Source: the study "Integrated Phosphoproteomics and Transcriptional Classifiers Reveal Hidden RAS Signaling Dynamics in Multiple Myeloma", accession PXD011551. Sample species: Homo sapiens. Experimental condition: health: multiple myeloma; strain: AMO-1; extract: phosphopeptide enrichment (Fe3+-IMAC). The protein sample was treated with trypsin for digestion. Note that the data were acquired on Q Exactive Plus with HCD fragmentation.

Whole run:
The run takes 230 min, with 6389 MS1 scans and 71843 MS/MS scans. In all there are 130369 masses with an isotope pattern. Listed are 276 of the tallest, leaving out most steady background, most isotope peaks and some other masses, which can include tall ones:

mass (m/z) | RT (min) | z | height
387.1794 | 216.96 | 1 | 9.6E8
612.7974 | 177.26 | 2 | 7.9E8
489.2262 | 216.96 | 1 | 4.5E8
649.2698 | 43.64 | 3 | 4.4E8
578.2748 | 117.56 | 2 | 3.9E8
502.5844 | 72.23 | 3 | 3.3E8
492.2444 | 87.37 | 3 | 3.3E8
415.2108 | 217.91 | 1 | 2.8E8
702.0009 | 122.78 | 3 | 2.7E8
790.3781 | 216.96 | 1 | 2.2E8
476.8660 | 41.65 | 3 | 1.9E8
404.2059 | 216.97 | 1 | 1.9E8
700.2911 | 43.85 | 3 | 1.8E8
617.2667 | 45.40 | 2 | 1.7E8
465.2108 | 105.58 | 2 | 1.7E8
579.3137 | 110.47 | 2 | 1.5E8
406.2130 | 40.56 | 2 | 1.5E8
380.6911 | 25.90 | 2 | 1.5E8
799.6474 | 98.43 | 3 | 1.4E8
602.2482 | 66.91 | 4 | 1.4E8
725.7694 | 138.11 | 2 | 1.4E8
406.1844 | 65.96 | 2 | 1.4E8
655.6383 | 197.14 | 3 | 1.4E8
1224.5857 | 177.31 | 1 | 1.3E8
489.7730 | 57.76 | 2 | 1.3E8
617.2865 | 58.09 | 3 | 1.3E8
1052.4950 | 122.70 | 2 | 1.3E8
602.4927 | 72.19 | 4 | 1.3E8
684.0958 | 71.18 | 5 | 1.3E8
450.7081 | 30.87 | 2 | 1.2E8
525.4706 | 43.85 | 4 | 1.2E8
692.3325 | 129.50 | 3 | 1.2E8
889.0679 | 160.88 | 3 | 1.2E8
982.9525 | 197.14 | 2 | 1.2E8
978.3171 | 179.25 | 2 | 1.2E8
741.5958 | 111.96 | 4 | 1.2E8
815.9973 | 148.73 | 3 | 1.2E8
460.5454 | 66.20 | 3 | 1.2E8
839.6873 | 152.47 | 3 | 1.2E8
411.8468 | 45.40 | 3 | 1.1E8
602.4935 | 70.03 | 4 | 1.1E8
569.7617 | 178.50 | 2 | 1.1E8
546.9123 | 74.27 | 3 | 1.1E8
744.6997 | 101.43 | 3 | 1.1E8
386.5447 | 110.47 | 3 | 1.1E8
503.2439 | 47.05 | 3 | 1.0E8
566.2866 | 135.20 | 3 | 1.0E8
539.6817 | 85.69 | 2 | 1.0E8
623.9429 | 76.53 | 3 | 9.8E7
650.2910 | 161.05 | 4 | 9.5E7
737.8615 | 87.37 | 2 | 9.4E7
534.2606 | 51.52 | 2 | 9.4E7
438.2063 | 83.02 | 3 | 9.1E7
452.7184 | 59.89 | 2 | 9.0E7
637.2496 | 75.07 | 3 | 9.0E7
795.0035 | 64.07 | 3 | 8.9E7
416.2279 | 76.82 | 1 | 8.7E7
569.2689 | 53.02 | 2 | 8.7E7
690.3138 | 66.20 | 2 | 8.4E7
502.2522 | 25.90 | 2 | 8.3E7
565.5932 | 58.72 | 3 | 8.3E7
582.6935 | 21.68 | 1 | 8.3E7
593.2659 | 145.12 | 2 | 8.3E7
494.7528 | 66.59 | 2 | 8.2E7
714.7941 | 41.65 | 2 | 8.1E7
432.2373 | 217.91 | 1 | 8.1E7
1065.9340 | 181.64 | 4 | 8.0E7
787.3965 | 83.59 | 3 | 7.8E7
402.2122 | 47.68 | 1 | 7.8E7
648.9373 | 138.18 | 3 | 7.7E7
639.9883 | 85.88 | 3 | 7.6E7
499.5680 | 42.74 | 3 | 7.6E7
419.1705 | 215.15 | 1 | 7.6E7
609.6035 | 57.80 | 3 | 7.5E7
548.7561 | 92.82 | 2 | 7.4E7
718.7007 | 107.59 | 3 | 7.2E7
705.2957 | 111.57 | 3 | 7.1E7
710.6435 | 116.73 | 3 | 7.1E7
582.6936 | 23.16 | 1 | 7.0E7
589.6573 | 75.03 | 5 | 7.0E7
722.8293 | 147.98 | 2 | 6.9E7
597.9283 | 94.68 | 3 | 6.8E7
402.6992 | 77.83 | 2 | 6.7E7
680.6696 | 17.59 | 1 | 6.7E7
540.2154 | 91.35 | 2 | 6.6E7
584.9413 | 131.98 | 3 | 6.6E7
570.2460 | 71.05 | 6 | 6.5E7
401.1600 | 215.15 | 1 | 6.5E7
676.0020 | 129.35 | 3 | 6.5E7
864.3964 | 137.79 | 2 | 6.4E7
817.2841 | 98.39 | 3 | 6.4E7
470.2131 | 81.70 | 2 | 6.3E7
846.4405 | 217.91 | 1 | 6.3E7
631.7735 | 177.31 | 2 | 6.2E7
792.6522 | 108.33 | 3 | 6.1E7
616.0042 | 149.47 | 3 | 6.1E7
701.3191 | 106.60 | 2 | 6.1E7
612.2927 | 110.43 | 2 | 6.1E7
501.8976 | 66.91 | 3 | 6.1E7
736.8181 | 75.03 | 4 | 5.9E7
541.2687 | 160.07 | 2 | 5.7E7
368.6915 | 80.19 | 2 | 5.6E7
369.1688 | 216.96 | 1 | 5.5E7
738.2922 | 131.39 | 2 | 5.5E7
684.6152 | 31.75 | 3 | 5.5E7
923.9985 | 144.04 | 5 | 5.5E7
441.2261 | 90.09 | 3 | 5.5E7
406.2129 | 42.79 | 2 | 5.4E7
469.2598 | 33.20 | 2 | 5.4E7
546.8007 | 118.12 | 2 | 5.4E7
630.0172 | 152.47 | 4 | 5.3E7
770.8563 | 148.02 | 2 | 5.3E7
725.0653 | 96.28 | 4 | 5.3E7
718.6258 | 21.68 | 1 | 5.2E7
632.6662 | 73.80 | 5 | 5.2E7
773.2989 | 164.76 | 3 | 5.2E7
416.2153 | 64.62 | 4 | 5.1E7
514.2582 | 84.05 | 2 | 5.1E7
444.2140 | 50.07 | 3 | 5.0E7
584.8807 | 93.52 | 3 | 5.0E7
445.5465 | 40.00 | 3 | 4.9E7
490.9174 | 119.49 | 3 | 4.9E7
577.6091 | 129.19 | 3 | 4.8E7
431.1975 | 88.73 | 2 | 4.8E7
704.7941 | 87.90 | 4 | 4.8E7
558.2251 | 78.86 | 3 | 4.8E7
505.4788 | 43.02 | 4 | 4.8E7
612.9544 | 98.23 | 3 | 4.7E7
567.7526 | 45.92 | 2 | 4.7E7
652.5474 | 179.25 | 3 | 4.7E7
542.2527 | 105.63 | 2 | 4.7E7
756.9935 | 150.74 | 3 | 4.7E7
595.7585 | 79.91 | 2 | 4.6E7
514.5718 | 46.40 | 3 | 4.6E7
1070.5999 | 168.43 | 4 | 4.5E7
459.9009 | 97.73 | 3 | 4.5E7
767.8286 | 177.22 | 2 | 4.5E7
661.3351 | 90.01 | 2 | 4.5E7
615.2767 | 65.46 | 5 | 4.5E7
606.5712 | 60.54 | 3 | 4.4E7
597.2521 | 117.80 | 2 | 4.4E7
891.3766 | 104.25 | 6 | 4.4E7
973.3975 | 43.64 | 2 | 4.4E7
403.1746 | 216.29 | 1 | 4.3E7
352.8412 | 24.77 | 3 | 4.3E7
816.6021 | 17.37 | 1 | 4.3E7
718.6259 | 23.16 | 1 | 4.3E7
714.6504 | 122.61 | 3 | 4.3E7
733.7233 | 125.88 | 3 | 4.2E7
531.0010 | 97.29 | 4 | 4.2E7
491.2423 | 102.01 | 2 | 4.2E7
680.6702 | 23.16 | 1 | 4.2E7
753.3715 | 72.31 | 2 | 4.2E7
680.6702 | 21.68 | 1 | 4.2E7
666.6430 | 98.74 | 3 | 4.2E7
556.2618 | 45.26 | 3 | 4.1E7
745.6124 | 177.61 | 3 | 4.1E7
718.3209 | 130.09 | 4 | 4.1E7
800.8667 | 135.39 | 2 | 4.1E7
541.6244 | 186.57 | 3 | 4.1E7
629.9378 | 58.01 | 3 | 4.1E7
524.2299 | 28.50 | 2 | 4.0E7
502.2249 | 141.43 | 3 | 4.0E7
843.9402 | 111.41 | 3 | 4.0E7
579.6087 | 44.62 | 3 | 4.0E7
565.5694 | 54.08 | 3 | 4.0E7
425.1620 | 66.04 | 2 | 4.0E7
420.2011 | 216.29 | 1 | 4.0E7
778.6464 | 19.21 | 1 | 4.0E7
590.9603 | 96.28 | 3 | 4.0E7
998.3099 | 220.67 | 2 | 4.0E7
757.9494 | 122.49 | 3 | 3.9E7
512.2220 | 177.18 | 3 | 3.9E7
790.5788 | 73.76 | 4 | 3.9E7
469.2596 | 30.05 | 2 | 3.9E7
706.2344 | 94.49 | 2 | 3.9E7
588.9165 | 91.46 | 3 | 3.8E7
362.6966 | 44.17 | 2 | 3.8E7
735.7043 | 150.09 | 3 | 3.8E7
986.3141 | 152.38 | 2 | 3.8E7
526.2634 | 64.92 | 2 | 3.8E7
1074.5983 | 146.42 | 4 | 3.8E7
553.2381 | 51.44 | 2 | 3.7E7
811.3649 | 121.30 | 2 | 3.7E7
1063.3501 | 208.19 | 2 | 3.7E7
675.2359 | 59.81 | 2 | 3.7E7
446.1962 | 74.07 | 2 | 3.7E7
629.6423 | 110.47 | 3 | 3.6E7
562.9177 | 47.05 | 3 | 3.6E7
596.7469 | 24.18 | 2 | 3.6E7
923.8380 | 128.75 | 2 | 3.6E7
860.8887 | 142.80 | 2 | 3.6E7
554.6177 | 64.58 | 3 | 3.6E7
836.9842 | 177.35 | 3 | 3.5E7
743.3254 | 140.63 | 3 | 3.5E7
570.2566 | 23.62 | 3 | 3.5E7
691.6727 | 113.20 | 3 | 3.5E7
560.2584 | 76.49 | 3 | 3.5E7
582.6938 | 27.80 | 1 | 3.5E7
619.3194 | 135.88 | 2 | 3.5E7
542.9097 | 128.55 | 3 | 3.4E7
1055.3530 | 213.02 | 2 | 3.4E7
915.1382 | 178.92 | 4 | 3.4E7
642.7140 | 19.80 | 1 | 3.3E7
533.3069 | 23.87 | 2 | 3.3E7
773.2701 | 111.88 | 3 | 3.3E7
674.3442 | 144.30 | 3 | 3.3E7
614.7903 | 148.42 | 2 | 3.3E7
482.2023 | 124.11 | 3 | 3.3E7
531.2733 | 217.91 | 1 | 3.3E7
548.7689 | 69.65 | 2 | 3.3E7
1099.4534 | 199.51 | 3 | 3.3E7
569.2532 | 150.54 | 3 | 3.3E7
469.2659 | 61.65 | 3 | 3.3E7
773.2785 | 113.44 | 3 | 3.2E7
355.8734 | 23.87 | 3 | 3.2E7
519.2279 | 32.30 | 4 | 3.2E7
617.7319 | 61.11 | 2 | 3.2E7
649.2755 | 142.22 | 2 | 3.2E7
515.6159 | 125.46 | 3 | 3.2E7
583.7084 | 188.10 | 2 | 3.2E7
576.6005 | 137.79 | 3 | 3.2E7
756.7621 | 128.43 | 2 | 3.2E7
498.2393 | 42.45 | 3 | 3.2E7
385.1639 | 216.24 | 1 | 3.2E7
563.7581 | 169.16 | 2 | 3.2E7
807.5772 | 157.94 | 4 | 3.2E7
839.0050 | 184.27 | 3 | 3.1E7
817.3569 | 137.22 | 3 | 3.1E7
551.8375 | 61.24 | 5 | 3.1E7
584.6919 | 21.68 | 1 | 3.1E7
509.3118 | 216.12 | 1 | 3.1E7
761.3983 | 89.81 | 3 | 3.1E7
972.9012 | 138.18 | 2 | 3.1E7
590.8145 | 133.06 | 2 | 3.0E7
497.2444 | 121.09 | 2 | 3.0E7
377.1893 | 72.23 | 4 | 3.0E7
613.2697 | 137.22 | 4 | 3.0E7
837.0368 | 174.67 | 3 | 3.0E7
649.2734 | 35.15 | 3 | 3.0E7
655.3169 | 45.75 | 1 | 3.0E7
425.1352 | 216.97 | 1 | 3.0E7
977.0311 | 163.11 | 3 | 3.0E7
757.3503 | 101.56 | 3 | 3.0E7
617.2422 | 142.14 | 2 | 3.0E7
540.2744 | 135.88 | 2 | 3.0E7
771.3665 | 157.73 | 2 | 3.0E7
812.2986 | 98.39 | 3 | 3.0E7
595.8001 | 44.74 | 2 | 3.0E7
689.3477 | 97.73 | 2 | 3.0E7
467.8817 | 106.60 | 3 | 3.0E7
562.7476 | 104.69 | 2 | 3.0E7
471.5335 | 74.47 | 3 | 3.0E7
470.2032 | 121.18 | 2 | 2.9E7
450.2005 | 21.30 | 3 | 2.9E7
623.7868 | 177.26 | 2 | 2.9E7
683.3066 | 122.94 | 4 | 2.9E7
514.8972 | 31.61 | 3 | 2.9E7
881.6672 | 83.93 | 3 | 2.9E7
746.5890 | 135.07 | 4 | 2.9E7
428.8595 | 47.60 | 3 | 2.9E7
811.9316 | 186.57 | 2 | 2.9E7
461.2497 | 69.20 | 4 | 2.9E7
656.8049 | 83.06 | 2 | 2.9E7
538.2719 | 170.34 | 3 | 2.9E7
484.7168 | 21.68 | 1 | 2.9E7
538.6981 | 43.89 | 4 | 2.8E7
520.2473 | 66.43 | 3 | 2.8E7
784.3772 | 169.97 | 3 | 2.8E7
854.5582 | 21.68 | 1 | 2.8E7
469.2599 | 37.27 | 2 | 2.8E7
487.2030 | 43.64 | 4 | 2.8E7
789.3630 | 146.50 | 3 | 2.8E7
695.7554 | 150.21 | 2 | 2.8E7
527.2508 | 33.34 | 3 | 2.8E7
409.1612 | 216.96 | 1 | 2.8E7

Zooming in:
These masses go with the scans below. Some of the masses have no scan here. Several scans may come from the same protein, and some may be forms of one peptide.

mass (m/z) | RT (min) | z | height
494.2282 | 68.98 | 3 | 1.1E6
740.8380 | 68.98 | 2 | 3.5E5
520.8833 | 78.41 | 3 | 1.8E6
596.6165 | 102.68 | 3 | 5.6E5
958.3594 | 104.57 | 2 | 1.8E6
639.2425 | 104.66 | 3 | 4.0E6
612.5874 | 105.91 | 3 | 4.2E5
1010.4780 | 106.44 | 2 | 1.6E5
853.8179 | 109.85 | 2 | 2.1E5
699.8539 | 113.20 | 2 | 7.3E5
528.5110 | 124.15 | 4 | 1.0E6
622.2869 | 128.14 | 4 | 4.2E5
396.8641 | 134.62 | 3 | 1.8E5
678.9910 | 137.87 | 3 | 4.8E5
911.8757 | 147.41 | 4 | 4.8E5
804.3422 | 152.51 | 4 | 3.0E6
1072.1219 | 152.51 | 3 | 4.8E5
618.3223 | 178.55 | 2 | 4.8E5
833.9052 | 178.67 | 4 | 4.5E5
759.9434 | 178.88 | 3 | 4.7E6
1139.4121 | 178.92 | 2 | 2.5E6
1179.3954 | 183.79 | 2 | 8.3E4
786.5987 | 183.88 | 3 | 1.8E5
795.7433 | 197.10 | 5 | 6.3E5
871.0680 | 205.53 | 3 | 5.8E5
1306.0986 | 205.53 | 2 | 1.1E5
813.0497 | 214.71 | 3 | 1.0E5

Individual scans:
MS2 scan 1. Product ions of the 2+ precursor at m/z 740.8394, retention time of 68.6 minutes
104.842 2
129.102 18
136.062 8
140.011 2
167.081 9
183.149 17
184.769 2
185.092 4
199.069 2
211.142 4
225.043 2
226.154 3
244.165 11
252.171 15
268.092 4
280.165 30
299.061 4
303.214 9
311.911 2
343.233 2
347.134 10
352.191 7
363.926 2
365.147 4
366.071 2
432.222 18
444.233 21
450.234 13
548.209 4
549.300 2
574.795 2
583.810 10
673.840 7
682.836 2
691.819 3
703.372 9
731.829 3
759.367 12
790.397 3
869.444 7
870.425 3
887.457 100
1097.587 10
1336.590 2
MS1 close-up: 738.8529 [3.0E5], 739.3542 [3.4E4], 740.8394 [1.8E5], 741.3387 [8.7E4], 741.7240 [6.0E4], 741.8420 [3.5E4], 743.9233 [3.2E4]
Fragment annotation:
y2: 303.214
y6: 703.372
y6++: 352.191
y7: 790.397
y8: 887.457
y8++: 444.233
y10: 1097.587
y10++: 549.300
y1-H2O: 129.102
y8-H2O: 869.444
y8-NH3: 870.425
y11-H3PO4++: 583.810
b2-H2O: 199.069
b3-H2O: 366.071
parent-H2O++: 731.829
int. PS-H2O: 167.081
int. PI-CO: 183.149
int. PS: 185.092
int. PI: 211.142
Interpretation: ESS[Phospho]PIPSPTSDRK
Certainty: 95%

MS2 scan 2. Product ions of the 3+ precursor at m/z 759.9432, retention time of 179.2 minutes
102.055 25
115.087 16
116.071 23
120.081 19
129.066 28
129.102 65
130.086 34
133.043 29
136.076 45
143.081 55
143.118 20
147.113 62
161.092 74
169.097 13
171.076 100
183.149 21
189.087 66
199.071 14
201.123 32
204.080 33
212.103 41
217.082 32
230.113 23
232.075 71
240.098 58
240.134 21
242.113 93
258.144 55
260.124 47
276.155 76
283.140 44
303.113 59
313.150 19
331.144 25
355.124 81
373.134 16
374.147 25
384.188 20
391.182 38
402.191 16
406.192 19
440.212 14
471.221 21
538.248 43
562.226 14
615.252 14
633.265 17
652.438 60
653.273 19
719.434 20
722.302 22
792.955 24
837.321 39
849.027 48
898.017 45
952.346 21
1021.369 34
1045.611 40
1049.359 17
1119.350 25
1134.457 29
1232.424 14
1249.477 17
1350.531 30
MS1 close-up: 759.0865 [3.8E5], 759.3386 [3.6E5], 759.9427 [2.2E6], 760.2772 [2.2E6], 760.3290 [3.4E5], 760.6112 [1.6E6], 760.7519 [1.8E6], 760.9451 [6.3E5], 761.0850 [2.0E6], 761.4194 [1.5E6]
Fragment annotation:
y1: 147.113
y2: 276.155
y3: 391.182
y4: 538.248
y5: 653.273
b2: 189.087
b3: 260.124
b6: 562.226
b7: 633.265
y1-H2O: 129.102
y1-NH3: 130.086
y2-H2O: 258.144
y6-H3PO4: 722.302
y7-H3PO4: 837.321
y8-H3PO4: 952.346
y9-H3PO4: 1119.350
y10-H3PO4: 1232.424
b2-H2O: 171.076
b3-H2O: 242.113
b4-H2O: 313.150
b5-H2O: 384.188
b7-H2O: 615.252
a2: 161.092
int. AA-CO: 115.087
int. AA: 143.081
int. TD-H2O: 199.071
int. VT: 201.123
int. AC[Carbamidomethyl]-CO: 204.080
int. SAA-H2O: 212.103
int. TD: 217.082
int. SAA: 230.113
int. AC[Carbamidomethyl]: 232.075
int. AAC[Carbamidomethyl]: 303.113
int. C[Carbamidomethyl]AV: 331.144
int. AAAC[Carbamidomethyl]: 374.147
immonium E: 102.055
immonium F: 120.081
immonium C(cam): 133.043
Interpretation: TSAAAC[Carbamidomethyl]AVTDLS[Phospho]DDS[Phospho]DFDEK
Certainty: 95%

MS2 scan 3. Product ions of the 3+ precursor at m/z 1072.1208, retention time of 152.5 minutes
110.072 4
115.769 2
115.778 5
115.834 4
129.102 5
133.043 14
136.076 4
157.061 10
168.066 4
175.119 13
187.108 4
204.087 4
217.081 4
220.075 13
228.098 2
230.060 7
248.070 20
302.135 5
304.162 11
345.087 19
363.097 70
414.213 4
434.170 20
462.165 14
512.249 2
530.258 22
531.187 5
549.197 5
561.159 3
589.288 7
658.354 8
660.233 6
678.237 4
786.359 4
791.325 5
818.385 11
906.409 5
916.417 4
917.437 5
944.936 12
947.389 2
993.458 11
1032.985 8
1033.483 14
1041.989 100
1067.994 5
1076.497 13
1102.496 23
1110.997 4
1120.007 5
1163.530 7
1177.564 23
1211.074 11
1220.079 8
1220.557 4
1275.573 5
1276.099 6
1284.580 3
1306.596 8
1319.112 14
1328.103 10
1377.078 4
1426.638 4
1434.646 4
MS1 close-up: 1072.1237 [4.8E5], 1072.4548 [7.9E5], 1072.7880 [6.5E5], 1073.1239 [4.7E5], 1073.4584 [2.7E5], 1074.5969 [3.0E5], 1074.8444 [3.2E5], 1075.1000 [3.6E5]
Fragment annotation:
y1: 175.119
y2: 304.162
y4: 530.258
y5: 658.354
y6: 818.385
y7: 917.437
y9: 1177.564
y9++: 589.288
y10: 1306.596
y11: 1434.646
y12++: 786.359
y14++: 916.417
y15++: 944.936
y16++: 993.458
y17++: 1041.989
y23++: 1377.078
y24++: 1426.638
b2: 248.070
b3: 363.097
b4: 462.165
b5: 549.197
b6: 678.237
b7: 791.325
y4-H2O: 512.249
y17-H2O++: 1032.985
y17-NH3++: 1033.483
y18-H3PO4++: 1076.497
y19-H3PO4++: 1120.007
y20-H3PO4++: 1163.530
y21-H3PO4++: 1220.079
y22-H3PO4++: 1284.580
y23-H3PO4++: 1328.103
b2-H2O: 230.060
b3-H2O: 345.087
b5-H2O: 531.187
b6-H2O: 660.233
b9-H2O: 947.389
a1: 133.043
a2: 220.075
a4: 434.170
int. VS: 187.108
int. SE: 217.081
int. SDV: 302.135
immonium H: 110.072
immonium Y: 136.076
Interpretation: C[Carbamidomethyl]SDVSELSSS[Phospho]PPGPYHQEPYVC[Carbamidomethyl]KPEER
Certainty: 98%

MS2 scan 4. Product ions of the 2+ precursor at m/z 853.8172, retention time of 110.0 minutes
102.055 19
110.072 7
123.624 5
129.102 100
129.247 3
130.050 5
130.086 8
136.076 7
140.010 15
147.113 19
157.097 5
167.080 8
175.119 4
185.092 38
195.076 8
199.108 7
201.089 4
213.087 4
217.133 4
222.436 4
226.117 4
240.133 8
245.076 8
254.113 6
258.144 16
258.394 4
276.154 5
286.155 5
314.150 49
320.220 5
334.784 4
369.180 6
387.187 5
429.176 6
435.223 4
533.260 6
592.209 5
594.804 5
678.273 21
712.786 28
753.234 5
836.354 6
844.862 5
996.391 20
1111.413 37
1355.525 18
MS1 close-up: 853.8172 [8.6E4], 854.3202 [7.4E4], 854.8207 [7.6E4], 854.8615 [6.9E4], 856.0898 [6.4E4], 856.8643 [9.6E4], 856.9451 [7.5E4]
Fragment annotation:
y1: 147.113
y2: 276.154
y4: 533.260
y7: 836.354
y8: 996.391
y9: 1111.413
y11: 1355.525
y11++: 678.273
b2: 185.092
y1-H2O: 129.102
y1-NH3: 130.086
y2-H2O: 258.144
y3-H2O: 387.187
y12-H3PO4++: 712.786
b2-H2O: 167.080
b3-H3PO4: 254.113
a2: 157.097
immonium E: 102.055
Interpretation: SPS[Phospho]PFDC[Carbamidomethyl]STDQEEK
Certainty: 98%

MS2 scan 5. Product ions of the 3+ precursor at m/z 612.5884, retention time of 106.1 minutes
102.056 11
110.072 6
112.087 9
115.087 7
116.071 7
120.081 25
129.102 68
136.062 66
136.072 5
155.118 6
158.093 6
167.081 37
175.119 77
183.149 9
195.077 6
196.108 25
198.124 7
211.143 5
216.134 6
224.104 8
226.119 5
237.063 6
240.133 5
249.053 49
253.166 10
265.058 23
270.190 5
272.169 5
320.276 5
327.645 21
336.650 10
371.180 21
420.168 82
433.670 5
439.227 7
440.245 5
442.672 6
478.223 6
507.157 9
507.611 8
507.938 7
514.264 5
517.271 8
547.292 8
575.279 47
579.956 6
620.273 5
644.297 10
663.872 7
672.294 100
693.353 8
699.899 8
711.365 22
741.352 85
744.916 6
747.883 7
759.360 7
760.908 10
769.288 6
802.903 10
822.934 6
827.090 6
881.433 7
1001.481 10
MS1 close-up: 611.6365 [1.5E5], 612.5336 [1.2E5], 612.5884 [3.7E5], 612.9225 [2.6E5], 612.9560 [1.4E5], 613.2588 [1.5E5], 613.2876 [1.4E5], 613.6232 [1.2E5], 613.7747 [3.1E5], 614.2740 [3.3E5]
Fragment annotation:
y1: 175.119
y4: 478.223
y5: 575.279
y7++: 420.168
b8++: 442.672
y1-NH3: 158.093
y6-H3PO4: 644.297
y7-H3PO4: 741.352
y7-H3PO4++: 371.180
b8-H2O++: 433.670
immonium E: 102.056
immonium R-NH3: 112.087
Interpretation: TSSKESS[Phospho]PIPS[Phospho]PTSDR
Certainty: 40%
Close rivals: TS[Phospho]SKESSPIPS[Phospho]PTSDR (20%); TSS[Phospho]KESSPIPS[Phospho]PTSDR (10%); TSSKES[Phospho]SPIPS[Phospho]PTSDR (10%)
These differ only in where the modification sits.

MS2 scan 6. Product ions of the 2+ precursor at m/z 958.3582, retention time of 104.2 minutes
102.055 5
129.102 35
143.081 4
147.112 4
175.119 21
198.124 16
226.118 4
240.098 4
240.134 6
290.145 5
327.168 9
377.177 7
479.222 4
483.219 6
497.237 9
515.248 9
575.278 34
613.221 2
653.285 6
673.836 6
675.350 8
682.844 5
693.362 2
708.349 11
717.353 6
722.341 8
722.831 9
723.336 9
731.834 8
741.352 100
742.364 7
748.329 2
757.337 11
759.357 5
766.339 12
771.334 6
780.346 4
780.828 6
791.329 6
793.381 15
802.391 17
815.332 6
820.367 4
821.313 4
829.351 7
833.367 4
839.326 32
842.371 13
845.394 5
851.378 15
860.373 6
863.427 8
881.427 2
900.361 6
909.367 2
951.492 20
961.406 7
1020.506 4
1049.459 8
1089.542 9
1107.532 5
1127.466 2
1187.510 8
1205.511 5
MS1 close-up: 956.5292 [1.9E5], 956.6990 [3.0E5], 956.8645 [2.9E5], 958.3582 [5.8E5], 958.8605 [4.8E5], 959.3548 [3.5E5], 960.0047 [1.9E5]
Fragment annotation:
y1: 175.119
y2: 290.145
y3: 377.177
y5: 575.278
y7: 839.326
y9: 1049.459
y13++: 780.828
b5: 613.221
y7-H3PO4: 741.352
y7-H2O: 821.313
y9-H3PO4: 951.492
y11-H3PO4: 1205.511
y13-H3PO4++: 731.834
y14-H3PO4++: 815.332
b5-H3PO4: 515.248
parent-H3PO4++: 909.367
immonium E: 102.055
Interpretation: TSS[Phospho]KESS[Phospho]PIPS[Phospho]PTSDR
Certainty: 50%
Close rivals: TSS[Phospho]KES[Phospho]SPIPS[Phospho]PTSDR (35%)
These differ only in where the modification sits.

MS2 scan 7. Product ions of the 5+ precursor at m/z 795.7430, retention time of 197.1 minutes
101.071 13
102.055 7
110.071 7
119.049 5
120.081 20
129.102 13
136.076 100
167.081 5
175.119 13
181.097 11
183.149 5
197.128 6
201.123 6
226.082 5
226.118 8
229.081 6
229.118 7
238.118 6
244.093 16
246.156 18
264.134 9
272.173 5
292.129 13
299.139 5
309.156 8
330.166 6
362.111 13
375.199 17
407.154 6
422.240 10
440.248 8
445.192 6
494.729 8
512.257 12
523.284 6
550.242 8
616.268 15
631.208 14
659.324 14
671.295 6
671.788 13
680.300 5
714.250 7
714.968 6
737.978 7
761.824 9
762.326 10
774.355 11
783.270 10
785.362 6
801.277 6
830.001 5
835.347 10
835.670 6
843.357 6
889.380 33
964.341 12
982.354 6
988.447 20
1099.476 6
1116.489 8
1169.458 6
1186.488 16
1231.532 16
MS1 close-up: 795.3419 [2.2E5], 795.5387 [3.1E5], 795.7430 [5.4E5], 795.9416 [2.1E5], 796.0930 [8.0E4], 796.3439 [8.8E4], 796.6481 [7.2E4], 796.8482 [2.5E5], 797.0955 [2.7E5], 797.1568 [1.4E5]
Fragment annotation:
y1: 175.119
y2: 246.156
y3: 375.199
y4: 512.257
y5: 659.324
y5++: 330.166
y6: 774.355
y7: 889.380
y7++: 445.192
y8: 988.447
y8++: 494.729
y9: 1116.489
y10: 1231.532
y10++: 616.268
y11++: 680.300
y12++: 761.824
y13++: 843.357
y18+++: 714.968
y21+++: 835.347
b3: 226.118
b5: 440.248
b8: 785.362
b12: 1186.488
y9-NH3: 1099.476
y9-NH3++: 550.242
y11-H2O++: 671.295
y11-NH3++: 671.788
b4-H2O: 309.156
b5-H2O: 422.240
b6-H2O: 523.284
b12-NH3: 1169.458
a2: 101.071
int. DL-CO: 201.123
int. EN-H2O: 226.082
int. DL: 229.118
int. EN: 244.093
int. YQ-CO: 264.134
int. YQ: 292.129
int. PPS[Phospho]: 362.111
int. YQD: 407.154
int. PPS[Phospho]PGD: 631.208
immonium E: 102.055
immonium H: 110.071
immonium F: 120.081
immonium Y: 136.076
y12++ isotope: 762.326
Interpretation: AGPTLTDENGDDLGLPPS[Phospho]PGDTSYYQDQVDDFHEAR with an M+2 precursor
Certainty: 75%
Close rivals: AGPTLTDENGDDLGLPPSPGDTS[Phospho]YYQDQVDDFHEAR with an M+2 precursor (10%); AGPTLTDENGDDLGLPPSPGDT[Phospho]SYYQDQVDDFHEAR with an M+2 precursor (5%)
These differ only in where the modification sits.

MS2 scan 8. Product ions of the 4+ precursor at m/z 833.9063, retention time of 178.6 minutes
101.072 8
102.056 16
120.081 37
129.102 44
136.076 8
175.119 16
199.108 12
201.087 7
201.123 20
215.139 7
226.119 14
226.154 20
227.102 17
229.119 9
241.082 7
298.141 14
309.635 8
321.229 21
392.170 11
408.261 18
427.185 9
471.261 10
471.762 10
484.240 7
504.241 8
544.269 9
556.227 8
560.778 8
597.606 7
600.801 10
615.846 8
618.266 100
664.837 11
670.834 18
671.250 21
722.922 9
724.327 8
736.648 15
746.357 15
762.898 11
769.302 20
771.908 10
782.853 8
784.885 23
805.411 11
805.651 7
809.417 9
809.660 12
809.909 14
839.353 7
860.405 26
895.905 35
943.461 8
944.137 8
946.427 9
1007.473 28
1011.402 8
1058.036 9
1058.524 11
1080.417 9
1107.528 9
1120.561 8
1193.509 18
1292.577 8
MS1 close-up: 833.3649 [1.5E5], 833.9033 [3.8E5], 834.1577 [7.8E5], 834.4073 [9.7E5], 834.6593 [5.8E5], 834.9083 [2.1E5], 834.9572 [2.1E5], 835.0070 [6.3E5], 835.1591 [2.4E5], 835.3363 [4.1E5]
Fragment annotation:
y1: 175.119
y3: 392.170
y5: 618.266
y5++: 309.635
y6: 746.357
y7: 860.405
y8: 1007.473
y8++: 504.241
y9: 1120.561
y9++: 560.778
y13++: 782.853
y15++: 895.905
y15+++: 597.606
y16++: 946.427
b2: 226.154
b9++: 544.269
b11++: 664.837
b13++: 771.908
b3-H2O: 321.229
b4-H3PO4: 408.261
b11-H3PO4++: 615.846
b13-H3PO4++: 722.922
b13-H2O++: 762.898
b19-H3PO4++: 1058.036
parent-H3PO4++++: 809.417
int. TP: 199.108
int. EA: 201.087
int. DI-CO: 201.123
int. LT: 215.139
int. PE: 227.102
int. DI: 229.119
int. PEA: 298.141
int. PEAE: 427.185
int. PEAEE: 556.227
int. PEAEED: 671.250
immonium Q: 101.072
immonium E: 102.056
immonium F: 120.081
Interpretation: KPLS[Phospho]PVRDNIQLTPEAEEDIFNKPEC[Carbamidomethyl]GR
Certainty: 99%

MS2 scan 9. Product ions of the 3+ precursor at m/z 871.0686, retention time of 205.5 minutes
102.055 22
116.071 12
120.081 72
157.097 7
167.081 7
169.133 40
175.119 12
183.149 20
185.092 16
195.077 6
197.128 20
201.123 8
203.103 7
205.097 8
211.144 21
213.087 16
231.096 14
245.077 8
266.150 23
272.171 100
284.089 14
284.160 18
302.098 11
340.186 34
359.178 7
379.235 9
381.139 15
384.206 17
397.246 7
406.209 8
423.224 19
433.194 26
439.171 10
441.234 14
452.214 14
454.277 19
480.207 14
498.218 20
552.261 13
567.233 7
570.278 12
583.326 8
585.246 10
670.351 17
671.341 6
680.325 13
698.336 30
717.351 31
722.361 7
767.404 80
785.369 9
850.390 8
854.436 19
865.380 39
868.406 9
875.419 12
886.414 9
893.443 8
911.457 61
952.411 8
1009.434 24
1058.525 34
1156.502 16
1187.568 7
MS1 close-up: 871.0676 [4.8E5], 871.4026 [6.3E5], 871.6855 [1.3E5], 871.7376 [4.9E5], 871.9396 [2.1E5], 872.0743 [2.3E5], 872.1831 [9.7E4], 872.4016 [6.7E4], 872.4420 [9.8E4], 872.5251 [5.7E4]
Fragment annotation:
y1: 175.119
y2: 272.171
y3: 439.171
y7: 865.380
y7++: 433.194
y8: 952.411
y9: 1009.434
y10: 1156.502
b3: 302.098
b5: 498.218
b6: 585.246
b7: 698.336
b8: 785.369
b9: 886.414
y4-H3PO4: 454.277
y6-H3PO4: 670.351
y7-H3PO4: 767.404
y7-H3PO4++: 384.206
y8-H3PO4: 854.436
y9-H3PO4: 911.457
y10-H3PO4: 1058.525
y11-H3PO4: 1187.568
b3-H2O: 284.089
b4-H2O: 381.139
b5-H2O: 480.207
b7-H2O: 680.325
b9-H2O: 868.406
a1: 102.055
int. SP-CO: 157.097
int. SP-H2O: 167.081
int. PV-CO: 169.133
int. PL-CO: 183.149
int. SP: 185.092
int. PV: 197.128
int. SL: 201.123
int. ET-CO: 203.103
int. FG: 205.097
int. PL: 211.144
int. DP: 213.087
int. ET: 231.096
int. PVS-H2O: 266.150
int. PVS: 284.160
int. PLE: 340.186
int. PVSL: 397.246
int. TPLE: 441.234
int. PLETE: 570.278
immonium F: 120.081
Interpretation: EGDPVSLSTPLETEFGSPSELS[Phospho]PR
Certainty: 99%

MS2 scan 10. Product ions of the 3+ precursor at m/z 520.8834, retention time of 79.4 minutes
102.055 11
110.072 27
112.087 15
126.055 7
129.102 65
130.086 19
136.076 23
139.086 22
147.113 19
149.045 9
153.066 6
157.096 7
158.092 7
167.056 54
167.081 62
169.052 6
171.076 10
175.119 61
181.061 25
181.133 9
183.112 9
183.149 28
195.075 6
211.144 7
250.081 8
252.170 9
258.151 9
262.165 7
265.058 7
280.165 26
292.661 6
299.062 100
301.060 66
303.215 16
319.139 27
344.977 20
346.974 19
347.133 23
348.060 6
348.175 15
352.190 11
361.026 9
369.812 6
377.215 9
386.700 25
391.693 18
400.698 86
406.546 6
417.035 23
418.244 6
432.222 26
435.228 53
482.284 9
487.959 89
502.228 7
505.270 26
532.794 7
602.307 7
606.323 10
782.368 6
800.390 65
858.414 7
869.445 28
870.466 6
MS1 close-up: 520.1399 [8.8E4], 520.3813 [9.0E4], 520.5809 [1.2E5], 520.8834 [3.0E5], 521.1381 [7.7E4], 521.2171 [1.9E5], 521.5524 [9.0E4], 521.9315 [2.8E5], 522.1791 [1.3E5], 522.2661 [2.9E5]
Fragment annotation:
y1: 147.113
y2: 303.215
y3: 418.244
y4: 505.270
y5: 606.323
y6++: 352.190
y1-H2O: 129.102
y1-NH3: 130.086
y7-H3PO4++: 386.700
y8-H3PO4: 869.445
y8-H3PO4++: 435.228
a1: 102.055
immonium R-NH3: 112.087
Interpretation: ESS[Phospho]PIPS[Phospho]PTSDRK
Certainty: 75%
Close rivals: ES[Phospho]SPIPS[Phospho]PTSDRK (25%)
These differ only in where the modification sits.

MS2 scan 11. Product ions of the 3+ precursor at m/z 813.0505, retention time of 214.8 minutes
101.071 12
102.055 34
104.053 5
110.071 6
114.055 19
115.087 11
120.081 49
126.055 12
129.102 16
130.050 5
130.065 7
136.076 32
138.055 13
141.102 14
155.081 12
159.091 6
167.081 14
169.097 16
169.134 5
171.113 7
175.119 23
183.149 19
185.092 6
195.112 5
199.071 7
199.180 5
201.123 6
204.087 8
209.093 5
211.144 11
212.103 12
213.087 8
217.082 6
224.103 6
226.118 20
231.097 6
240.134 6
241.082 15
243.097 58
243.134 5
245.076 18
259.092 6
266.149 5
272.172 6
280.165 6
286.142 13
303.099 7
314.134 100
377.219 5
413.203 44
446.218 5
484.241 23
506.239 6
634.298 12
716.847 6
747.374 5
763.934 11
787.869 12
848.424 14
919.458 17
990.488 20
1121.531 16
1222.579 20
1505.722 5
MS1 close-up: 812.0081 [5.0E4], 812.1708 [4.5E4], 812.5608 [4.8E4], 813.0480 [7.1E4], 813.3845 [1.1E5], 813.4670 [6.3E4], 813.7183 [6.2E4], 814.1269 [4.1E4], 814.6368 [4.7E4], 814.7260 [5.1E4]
Fragment annotation:
y1: 175.119
y4: 506.239
y5: 634.298
y6: 747.374
y7: 848.424
y8: 919.458
y9: 990.488
y10: 1121.531
y11: 1222.579
y13: 1505.722
b1: 114.055
b2: 243.097
b3: 314.134
b4: 413.203
b5: 484.241
y14-H3PO4++: 787.869
a3: 286.142
int. AP-CO: 141.102
int. AP: 169.097
int. AV: 171.113
int. PI-CO: 183.149
int. PI: 211.144
int. AAP: 240.134
immonium Q: 101.071
immonium E: 102.055
immonium M: 104.053
immonium W: 159.091
Interpretation: [Acetyl]-AEAVAAPIS[Phospho]PWTMAATIQAMER
Certainty: 99%

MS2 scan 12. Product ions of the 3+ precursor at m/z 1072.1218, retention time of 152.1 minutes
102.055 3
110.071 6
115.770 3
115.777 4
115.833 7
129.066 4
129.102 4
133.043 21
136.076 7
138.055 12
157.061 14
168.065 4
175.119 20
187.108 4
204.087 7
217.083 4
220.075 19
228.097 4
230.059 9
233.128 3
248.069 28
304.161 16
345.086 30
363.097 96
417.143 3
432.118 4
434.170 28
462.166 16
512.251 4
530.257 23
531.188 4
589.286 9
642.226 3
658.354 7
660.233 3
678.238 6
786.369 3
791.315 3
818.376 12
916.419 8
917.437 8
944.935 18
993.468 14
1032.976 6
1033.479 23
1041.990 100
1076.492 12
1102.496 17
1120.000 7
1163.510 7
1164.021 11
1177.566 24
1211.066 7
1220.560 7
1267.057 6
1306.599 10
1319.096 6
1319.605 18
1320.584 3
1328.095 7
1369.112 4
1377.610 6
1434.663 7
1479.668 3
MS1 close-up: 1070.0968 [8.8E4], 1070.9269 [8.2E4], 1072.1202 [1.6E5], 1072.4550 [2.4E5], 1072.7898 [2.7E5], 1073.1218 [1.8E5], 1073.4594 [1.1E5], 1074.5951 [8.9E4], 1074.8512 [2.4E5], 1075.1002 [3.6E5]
Same precursor as scan 3 and at about the same time. Recurring here: scan 3's y9++, y10, y11, y12++, y14++, y15++, y16++ and y17++.
Fragment annotation:
y1: 175.119
y2: 304.161
y4: 530.257
y5: 658.354
y6: 818.376
y7: 917.437
y9: 1177.566
y9++: 589.286
y10: 1306.599
y11: 1434.663
y12++: 786.369
y14++: 916.419
y15++: 944.935
y16++: 993.468
y17++: 1041.990
b2: 248.069
b3: 363.097
b4: 462.166
b6: 678.238
b7: 791.315
y4-H2O: 512.251
y17-H2O++: 1032.976
y17-NH3++: 1033.479
y18-H3PO4++: 1076.492
y19-H3PO4++: 1120.000
y23-H3PO4++: 1328.095
b2-H2O: 230.059
b3-H2O: 345.086
b5-H2O: 531.188
b6-H2O: 660.233
a1: 133.043
a2: 220.075
a4: 434.170
int. VS: 187.108
int. SE: 217.083
immonium E: 102.055
immonium H: 110.071
immonium Y: 136.076
Interpretation: C[Carbamidomethyl]SDVSELSSS[Phospho]PPGPYHQEPYVC[Carbamidomethyl]KPEER
Certainty: 95%

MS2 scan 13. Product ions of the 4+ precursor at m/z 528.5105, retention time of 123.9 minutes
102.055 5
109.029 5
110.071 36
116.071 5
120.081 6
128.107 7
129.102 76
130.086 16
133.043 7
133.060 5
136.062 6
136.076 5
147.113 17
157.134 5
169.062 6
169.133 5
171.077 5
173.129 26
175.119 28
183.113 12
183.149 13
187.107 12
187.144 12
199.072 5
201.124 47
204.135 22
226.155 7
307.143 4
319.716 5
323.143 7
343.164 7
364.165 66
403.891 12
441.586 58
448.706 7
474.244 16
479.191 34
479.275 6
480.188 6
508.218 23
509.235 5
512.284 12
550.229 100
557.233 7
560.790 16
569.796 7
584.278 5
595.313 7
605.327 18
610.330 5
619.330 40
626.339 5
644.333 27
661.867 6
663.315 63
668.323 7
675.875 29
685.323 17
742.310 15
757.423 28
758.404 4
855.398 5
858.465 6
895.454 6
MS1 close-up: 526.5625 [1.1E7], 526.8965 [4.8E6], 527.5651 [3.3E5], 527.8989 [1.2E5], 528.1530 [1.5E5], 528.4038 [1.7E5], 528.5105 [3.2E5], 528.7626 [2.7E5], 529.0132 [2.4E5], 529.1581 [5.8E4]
Fragment annotation:
y1: 147.113
y2: 204.135
y3: 364.165
y4: 479.191
y5: 550.229
y6: 663.315
b11++: 668.323
y1-H2O: 129.102
y1-NH3: 130.086
y2-NH3: 187.107
b2-H3PO4: 199.072
b5-H3PO4: 557.233
b6-H3PO4: 685.323
b6-H3PO4++: 343.164
b8-H3PO4: 895.454
b9-H3PO4++: 512.284
b10-H3PO4++: 569.796
b11-H3PO4++: 619.330
b12-H3PO4++: 675.875
int. KP: 226.155
immonium C(cam): 133.043
Interpretation: T[Phospho]DSRDKPLKDVIIADC[Carbamidomethyl]GK
Certainty: 50%
Close rivals: TDS[Phospho]RDKPLKDVIIADC[Carbamidomethyl]GK (50%)
These differ only in where the modification sits.

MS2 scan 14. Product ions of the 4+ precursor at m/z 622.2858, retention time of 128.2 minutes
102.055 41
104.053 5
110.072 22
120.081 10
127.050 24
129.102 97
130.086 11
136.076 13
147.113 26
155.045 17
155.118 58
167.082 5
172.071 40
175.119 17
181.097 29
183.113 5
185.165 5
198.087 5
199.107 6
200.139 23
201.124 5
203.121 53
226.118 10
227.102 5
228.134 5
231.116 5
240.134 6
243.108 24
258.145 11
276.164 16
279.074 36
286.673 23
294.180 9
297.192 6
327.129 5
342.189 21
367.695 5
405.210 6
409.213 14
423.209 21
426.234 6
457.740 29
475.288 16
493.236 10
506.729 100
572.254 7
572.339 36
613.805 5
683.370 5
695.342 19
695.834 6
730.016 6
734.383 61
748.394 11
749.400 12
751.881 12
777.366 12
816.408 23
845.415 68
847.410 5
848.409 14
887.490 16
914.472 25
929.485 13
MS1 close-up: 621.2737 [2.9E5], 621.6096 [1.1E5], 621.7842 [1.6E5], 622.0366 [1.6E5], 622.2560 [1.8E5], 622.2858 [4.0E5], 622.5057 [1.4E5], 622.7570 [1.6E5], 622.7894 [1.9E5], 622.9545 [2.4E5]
Fragment annotation:
y1: 175.119
y2: 276.164
y3: 405.210
y6: 777.366
y7: 848.409
y8++: 493.236
y10++: 613.805
y11++: 695.342
y12++: 751.881
y13++: 816.408
b2: 228.134
a2: 200.139
immonium E: 102.055
immonium H: 110.072
immonium Y: 136.076
Interpretation: NLS[Phospho]DSEKELYIQHAKEDETR with an M+1 precursor
Certainty: 50%
Close rivals: NLSDS[Phospho]EKELYIQHAKEDETR with an M+1 precursor (45%)
These differ only in where the modification sits.

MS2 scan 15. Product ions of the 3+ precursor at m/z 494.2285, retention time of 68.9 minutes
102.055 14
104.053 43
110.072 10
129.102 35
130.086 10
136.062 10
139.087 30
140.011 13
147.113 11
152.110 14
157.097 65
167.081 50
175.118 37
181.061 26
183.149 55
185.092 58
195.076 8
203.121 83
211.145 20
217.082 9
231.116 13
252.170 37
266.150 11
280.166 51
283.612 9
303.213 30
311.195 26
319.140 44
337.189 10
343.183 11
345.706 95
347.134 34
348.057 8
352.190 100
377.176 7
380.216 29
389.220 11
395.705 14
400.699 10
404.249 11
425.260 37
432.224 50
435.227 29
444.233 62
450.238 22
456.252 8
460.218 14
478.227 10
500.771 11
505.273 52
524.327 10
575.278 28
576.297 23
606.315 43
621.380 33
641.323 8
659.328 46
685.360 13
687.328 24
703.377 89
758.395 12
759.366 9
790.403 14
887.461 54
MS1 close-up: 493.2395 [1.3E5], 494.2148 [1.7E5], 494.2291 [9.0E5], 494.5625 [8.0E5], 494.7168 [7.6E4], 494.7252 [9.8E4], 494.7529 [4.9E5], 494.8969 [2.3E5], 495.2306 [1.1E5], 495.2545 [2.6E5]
Same neutral mass as scan 1, at another charge and at about the same time. The peaks in common include scan 1's y2, y6, y6++, y7, y8 and y8++.
Fragment annotation:
y1: 147.113
y2: 303.213
y2++: 152.110
y4: 505.273
y5: 606.315
y6: 703.377
y6++: 352.190
y7: 790.403
y7++: 395.705
y8: 887.461
y8++: 444.233
y9++: 500.771
b2: 217.082
y1-H2O: 129.102
y1-NH3: 130.086
y6-H2O: 685.360
y6-H2O++: 343.183
y8-H2O++: 435.227
a1: 102.055
int. TSDR: 460.218
Interpretation: ESS[Phospho]PIPSPTSDRK
Certainty: 90%
Close rivals: ES[Phospho]SPIPSPTSDRK (5%)
These differ only in where the modification sits.

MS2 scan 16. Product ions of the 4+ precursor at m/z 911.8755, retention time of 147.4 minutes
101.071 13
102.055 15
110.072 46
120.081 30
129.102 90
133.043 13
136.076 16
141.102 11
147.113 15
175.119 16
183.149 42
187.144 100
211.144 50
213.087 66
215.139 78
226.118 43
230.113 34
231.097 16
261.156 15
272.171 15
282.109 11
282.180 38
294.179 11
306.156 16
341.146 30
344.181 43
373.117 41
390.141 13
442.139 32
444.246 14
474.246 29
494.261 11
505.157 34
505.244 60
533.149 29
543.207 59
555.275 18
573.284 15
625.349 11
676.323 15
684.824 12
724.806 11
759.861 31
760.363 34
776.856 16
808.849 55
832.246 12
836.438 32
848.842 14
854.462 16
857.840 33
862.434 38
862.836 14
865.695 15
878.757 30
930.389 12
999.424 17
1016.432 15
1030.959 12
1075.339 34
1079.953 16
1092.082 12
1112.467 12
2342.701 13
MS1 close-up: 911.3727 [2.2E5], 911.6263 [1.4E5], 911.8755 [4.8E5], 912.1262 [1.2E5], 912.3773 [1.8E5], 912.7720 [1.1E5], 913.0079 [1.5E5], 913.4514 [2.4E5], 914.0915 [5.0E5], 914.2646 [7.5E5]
Fragment annotation:
y1: 147.113
y2: 261.156
y4: 505.244
y15++: 857.840
b2: 215.139
b3: 344.181
b5: 573.284
b8: 854.462
y1-H2O: 129.102
y13-H3PO4++: 724.806
y15-H3PO4++: 808.849
y15-H2O++: 848.842
y17-H3PO4++: 930.389
y20-H3PO4++: 1079.953
b5-H2O: 555.275
a2: 187.144
int. PLA: 282.180
int. PAH: 306.156
int. QDP: 341.146
int. PDC[Carbamidomethyl]: 373.117
int. PAPAH: 474.246
int. PLAPD: 494.261
int. C[Carbamidomethyl]C[Carbamidomethyl]PS: 505.157
int. PDC[Carbamidomethyl]C[Carbamidomethyl]: 533.149
int. PSDQD: 543.207
immonium Q: 101.071
immonium E: 102.055
immonium H: 110.072
immonium C(cam): 133.043
Interpretation: TLETQPLAPDC[Carbamidomethyl]C[Carbamidomethyl]PSDQDPAPAHPS[Phospho]PHAS[Phospho]PM[Oxidation]NK with an M+2 precursor
Certainty: 90%

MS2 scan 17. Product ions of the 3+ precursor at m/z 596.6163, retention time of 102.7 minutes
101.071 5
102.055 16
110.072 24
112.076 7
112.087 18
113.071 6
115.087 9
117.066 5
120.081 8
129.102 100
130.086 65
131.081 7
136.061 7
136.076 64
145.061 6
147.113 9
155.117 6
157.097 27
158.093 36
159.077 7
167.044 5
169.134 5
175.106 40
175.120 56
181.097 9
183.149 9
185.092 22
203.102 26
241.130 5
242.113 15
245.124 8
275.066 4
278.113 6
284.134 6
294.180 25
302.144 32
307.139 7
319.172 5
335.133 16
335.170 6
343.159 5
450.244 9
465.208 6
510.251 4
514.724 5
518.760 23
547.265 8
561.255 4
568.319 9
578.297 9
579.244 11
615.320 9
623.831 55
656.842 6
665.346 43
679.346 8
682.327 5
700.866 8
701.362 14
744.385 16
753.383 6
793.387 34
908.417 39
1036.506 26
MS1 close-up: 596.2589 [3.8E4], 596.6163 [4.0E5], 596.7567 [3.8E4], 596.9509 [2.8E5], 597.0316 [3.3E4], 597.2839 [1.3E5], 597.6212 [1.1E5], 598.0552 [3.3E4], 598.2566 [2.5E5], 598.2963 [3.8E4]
Fragment annotation:
y1: 175.120
y3: 450.244
y4: 578.297
y5: 679.346
y6: 793.387
y7: 908.417
y8: 1036.506
y8++: 518.760
y10++: 623.831
b2: 203.102
y1-NH3: 158.093
y8-NH3++: 510.251
y10-NH3++: 615.320
y11-H3PO4++: 665.346
y12-H3PO4++: 700.866
y13-H3PO4++: 744.385
b2-H2O: 185.092
b4-H2O: 343.159
a2: 175.106
int. SA-CO: 131.081
int. SA: 159.077
immonium Q: 101.071
immonium R-NH3: 112.087
immonium F: 120.081
y12-H3PO4++ isotope: 701.362
Interpretation: TTSAT[Phospho]PLKDNTQQFR
Certainty: 99%

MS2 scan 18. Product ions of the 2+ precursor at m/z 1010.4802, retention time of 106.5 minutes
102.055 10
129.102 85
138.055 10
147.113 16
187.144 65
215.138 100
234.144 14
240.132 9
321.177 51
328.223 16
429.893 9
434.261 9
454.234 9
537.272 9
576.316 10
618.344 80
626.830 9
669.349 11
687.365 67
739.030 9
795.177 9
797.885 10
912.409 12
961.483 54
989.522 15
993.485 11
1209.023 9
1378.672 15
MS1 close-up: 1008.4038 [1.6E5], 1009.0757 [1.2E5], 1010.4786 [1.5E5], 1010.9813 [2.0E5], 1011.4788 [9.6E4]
Fragment annotation:
y1: 147.113
y2: 234.144
y3: 321.177
y4: 434.261
y6: 618.344
b2: 215.138
b3: 328.223
y1-H2O: 129.102
y7-H3PO4: 687.365
y10-H3PO4: 989.522
y14-H3PO4: 1378.672
y16-H3PO4++: 797.885
a2: 187.144
parent-H3PO4++: 961.483
immonium E: 102.055
Interpretation: TLLSESSSQSSKS[Phospho]PSLSSK
Certainty: 95%

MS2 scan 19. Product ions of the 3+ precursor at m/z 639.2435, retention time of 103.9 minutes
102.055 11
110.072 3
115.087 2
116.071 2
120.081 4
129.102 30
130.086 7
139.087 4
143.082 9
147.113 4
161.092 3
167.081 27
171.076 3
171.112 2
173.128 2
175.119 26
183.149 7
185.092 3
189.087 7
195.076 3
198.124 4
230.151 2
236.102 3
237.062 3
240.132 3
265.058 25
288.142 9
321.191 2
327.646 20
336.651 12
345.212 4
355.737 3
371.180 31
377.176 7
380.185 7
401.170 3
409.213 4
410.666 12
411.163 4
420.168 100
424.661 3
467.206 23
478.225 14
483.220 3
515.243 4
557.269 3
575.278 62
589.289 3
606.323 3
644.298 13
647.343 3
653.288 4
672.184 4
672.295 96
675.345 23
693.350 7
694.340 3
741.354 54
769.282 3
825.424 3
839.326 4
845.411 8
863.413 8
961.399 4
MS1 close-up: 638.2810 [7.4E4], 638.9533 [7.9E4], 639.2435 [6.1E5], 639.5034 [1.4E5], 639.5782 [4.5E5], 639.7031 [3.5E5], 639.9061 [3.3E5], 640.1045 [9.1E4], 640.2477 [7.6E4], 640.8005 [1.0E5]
Fragment annotation:
y1: 175.119
y3: 377.176
y4: 478.225
y5: 575.278
y5++: 288.142
y7: 839.326
y7++: 420.168
b2: 189.087
y5-H2O: 557.269
y6-H3PO4: 644.298
y7-H3PO4: 741.354
y7-H3PO4++: 371.180
y7-H2O++: 411.163
b2-H2O: 171.076
b5-H3PO4: 515.243
b7-H3PO4: 769.282
a2: 161.092
int. S[Phospho]P-CO: 237.062
int. S[Phospho]P: 265.058
immonium E: 102.055
Interpretation: TSS[Phospho]KESS[Phospho]PIPS[Phospho]PTSDR
Certainty: 40%
Close rivals: TSSKES[Phospho]S[Phospho]PIPS[Phospho]PTSDR (35%); TSS[Phospho]KES[Phospho]SPIPS[Phospho]PTSDR (10%); TS[Phospho]SKESS[Phospho]PIPS[Phospho]PTSDR (5%)
These differ only in where the modification sits.

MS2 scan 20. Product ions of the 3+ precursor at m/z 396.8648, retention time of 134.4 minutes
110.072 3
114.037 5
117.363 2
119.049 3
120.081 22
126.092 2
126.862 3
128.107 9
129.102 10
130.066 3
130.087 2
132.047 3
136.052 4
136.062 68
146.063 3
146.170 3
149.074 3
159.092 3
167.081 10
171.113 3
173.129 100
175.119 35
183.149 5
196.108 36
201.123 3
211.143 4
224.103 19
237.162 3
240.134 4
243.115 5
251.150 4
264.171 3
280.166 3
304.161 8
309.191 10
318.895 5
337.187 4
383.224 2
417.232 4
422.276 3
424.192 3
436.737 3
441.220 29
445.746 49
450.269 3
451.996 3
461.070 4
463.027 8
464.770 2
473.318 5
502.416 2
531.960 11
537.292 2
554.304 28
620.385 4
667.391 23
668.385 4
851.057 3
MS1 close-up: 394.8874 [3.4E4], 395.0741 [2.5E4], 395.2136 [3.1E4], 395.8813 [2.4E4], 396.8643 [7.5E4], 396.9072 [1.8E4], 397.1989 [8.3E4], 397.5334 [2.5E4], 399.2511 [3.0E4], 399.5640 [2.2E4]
Fragment annotation:
y1: 175.119
y2: 304.161
y3: 441.220
y4: 554.304
y5: 667.391
b2: 201.123
y3-NH3: 424.192
y7-H3PO4++: 417.232
y8-H3PO4++: 445.746
b3-H2O: 240.134
a2: 173.129
int. LG: 171.113
int. PL-CO: 183.149
int. PL: 211.143
int. LH: 251.150
immonium H: 110.072
Interpretation: SLGS[Phospho]PLLHER
Certainty: 99%

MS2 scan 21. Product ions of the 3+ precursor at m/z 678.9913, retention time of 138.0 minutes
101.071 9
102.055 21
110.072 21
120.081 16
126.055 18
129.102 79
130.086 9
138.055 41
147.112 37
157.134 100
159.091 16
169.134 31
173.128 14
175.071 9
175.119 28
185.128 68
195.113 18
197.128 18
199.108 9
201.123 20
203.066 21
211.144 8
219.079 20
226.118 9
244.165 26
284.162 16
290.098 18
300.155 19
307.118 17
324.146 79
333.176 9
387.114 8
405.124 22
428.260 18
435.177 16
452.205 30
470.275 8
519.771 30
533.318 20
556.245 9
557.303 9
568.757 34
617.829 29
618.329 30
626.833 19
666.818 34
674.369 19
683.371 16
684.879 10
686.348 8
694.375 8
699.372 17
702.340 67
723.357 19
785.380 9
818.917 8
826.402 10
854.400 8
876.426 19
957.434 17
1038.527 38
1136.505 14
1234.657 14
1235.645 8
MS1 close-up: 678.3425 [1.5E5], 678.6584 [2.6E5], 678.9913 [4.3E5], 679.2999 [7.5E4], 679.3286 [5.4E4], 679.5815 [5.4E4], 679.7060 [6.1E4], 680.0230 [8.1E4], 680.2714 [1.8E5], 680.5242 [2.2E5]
Fragment annotation:
y1: 147.112
y3: 333.176
y11: 1136.505
y11++: 568.757
y14++: 723.357
b2: 185.128
b3: 300.155
b12++: 666.818
y1-H2O: 129.102
y1-NH3: 130.086
y9-H3PO4: 785.380
y11-H3PO4: 1038.527
y11-H3PO4++: 519.771
y14-H3PO4++: 674.369
y17-H3PO4++: 818.917
y18-H3PO4++: 876.426
b12-H3PO4++: 617.829
a2: 157.134
int. DSS: 290.098
int. DSSD: 405.124
int. PRT[Phospho]: 435.177
immonium E: 102.055
b12-H3PO4++ isotope: 618.329
Interpretation: LADSSDLPVPRT[Phospho]PGSGAGEK with an M+1 precursor
Certainty: 85%
Close rivals: LADSSDLPVPRTPGS[Phospho]GAGEK with an M+1 precursor (5%)
These differ only in where the modification sits.

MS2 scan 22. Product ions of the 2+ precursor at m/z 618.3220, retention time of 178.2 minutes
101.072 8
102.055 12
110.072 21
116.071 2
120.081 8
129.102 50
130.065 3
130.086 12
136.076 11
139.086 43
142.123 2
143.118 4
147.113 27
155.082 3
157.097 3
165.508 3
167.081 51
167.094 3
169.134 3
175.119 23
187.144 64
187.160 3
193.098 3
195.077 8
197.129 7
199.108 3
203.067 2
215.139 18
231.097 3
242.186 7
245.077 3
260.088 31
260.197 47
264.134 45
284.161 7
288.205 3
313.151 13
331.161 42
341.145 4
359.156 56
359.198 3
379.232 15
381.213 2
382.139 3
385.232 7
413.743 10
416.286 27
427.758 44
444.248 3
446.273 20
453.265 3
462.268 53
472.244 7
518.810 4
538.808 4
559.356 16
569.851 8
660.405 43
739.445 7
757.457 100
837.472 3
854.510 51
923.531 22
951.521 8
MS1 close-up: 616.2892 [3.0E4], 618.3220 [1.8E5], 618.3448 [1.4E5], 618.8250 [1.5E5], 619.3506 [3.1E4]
Fragment annotation:
y1: 175.119
y2: 288.205
y4: 446.273
y5: 559.356
y6: 660.405
y7: 757.457
y7++: 379.232
y8: 854.510
y8++: 427.758
b2: 215.139
b3: 382.139
y7-H2O: 739.445
y9-H3PO4: 923.531
y9-H3PO4++: 462.268
y10-H3PO4++: 518.810
b2-H2O: 197.129
b3-H3PO4: 284.161
b4-H3PO4: 381.213
a2: 187.144
int. PT: 199.108
Interpretation: TIS[Phospho]PPTLGTLR
Certainty: 99%

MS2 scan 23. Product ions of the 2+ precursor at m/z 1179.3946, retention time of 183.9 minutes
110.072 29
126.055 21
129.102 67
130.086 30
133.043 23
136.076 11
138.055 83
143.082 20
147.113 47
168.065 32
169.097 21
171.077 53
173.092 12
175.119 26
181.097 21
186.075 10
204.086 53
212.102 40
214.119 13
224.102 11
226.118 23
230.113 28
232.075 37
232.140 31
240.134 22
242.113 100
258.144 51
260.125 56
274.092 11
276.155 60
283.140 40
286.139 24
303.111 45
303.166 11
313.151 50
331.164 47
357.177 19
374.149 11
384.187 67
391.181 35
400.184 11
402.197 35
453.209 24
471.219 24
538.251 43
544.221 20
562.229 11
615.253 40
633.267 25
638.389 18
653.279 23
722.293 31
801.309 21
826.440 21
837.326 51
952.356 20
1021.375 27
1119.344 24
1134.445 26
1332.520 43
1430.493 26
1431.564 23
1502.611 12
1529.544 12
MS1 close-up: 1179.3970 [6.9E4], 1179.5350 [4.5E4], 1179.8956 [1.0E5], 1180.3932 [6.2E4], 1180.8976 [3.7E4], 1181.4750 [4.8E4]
Compared with scan 2, this peptide measures about 79.97 Da heavier. Recurring here: scan 2's b3, b6, b7, y1, y2, y3, y4 and y5.
Fragment annotation:
y1: 147.113
y2: 276.155
y3: 391.181
y4: 538.251
y5: 653.279
b3: 260.125
b4: 331.164
b5: 402.197
b6: 562.229
b7: 633.267
y1-H2O: 129.102
y1-NH3: 130.086
y2-H2O: 258.144
y6-H3PO4: 722.293
y7-H3PO4: 837.326
y8-H3PO4: 952.356
y9-H3PO4: 1119.344
b2-H2O: 171.077
b3-H2O: 242.113
b4-H2O: 313.151
b5-H2O: 384.187
b6-H2O: 544.221
b7-H2O: 615.253
a4: 303.166
int. AA: 143.082
int. SAA-H2O: 212.102
int. AAA: 214.119
int. SAA: 230.113
int. AC[Carbamidomethyl]: 232.075
int. AAC[Carbamidomethyl]: 303.111
int. AAAC[Carbamidomethyl]: 374.149
immonium C(cam): 133.043
Interpretation: TSAAAC[Carbamidomethyl]AVT[Phospho]DLS[Phospho]DDS[Phospho]DFDEK
Certainty: 98%

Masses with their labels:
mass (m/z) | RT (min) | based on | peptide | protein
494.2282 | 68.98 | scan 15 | ESS[Phospho]PIPSPTSDRK (site uncertain) | SPTBN1
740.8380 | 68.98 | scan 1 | ESS[Phospho]PIPSPTSDRK | SPTBN1
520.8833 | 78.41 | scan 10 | ESS[Phospho]PIPS[Phospho]PTSDRK (site uncertain) | SPTBN1
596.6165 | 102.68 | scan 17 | TTSAT[Phospho]PLKDNTQQFR | NPAT
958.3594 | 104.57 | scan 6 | TSS[Phospho]KESS[Phospho]PIPS[Phospho]PTSDR (site uncertain) | SPTBN1
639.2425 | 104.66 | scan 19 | TSS[Phospho]KESS[Phospho]PIPS[Phospho]PTSDR (site uncertain) | SPTBN1
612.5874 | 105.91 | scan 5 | TSSKESS[Phospho]PIPS[Phospho]PTSDR (site uncertain) | SPTBN1
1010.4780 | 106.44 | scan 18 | TLLSESSSQSSKS[Phospho]PSLSSK | USP24
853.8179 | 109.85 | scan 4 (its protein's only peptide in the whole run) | SPS[Phospho]PFDC[Carbamidomethyl]STDQEEK | CHD6 (rests on one peptide)
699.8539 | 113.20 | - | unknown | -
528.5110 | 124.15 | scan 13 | T[Phospho]DSRDKPLKDVIIADC[Carbamidomethyl]GK (site uncertain) | PPIB
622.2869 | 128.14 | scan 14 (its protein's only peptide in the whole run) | NLS[Phospho]DSEKELYIQHAKEDETR with an M+1 precursor (site uncertain) | TFAM (rests on one peptide)
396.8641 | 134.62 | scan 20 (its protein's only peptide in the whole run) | SLGS[Phospho]PLLHER | TANK (rests on one peptide)
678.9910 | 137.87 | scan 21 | LADSSDLPVPRT[Phospho]PGSGAGEK with an M+1 precursor (site uncertain) | NPAT
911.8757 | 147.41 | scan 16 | TLETQPLAPDC[Carbamidomethyl]C[Carbamidomethyl]PSDQDPAPAHPS[Phospho]PHAS[Phospho]PM[Oxidation]NK with an M+2 precursor | WRAP53
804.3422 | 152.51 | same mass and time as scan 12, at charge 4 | C[Carbamidomethyl]SDVSELSSS[Phospho]PPGPYHQEPYVC[Carbamidomethyl]KPEER | PRKAB1
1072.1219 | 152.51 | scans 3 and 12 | C[Carbamidomethyl]SDVSELSSS[Phospho]PPGPYHQEPYVC[Carbamidomethyl]KPEER | PRKAB1
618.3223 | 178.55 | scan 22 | TIS[Phospho]PPTLGTLR | EXO1
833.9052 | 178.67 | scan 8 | KPLS[Phospho]PVRDNIQLTPEAEEDIFNKPEC[Carbamidomethyl]GR | EXO1
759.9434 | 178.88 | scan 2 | TSAAAC[Carbamidomethyl]AVTDLS[Phospho]DDS[Phospho]DFDEK | UTP3
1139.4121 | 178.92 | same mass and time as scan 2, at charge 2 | TSAAAC[Carbamidomethyl]AVTDLS[Phospho]DDS[Phospho]DFDEK | UTP3
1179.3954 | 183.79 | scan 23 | TSAAAC[Carbamidomethyl]AVT[Phospho]DLS[Phospho]DDS[Phospho]DFDEK | UTP3
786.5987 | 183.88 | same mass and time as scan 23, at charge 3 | TSAAAC[Carbamidomethyl]AVT[Phospho]DLS[Phospho]DDS[Phospho]DFDEK | UTP3
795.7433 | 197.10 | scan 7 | AGPTLTDENGDDLGLPPS[Phospho]PGDTSYYQDQVDDFHEAR with an M+2 precursor (site uncertain) | UTP3
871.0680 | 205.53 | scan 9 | EGDPVSLSTPLETEFGSPSELS[Phospho]PR | WRAP53
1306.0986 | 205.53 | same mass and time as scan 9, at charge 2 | EGDPVSLSTPLETEFGSPSELS[Phospho]PR | WRAP53
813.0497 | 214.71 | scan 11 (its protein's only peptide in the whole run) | [Acetyl]-AEAVAAPIS[Phospho]PWTMAATIQAMER | ZNF746 (rests on one peptide)

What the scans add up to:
- Scans 1, 5, 6, 10, 15 and 19: 2 peptides of Spectrin beta chain, non-erythrocytic 1 (SPTBN1, Q01082). These scans cover residues 2159-2175 of its 2364 residues.
- Scans 2, 7 and 23: 2 peptides of Something about silencing protein 10 (UTP3, Q9NQZ2). These scans cover residues 20-55 and 354-373 of its 479 residues.
- Scans 8 and 22: 2 peptides of Exonuclease 1 (EXO1, Q9UQ84). These scans cover residues 596-606 and 812-839 of its 846 residues.
- Scans 9 and 16: 2 peptides of Telomerase Cajal body protein 1 (WRAP53, Q9BUR4). These scans cover residues 3-34 and 69-92 of its 548 residues.
- Scans 17 and 21: 2 peptides of Protein NPAT (NPAT, Q14207). These scans cover residues 1259-1278 and 1346-1360 of its 1427 residues.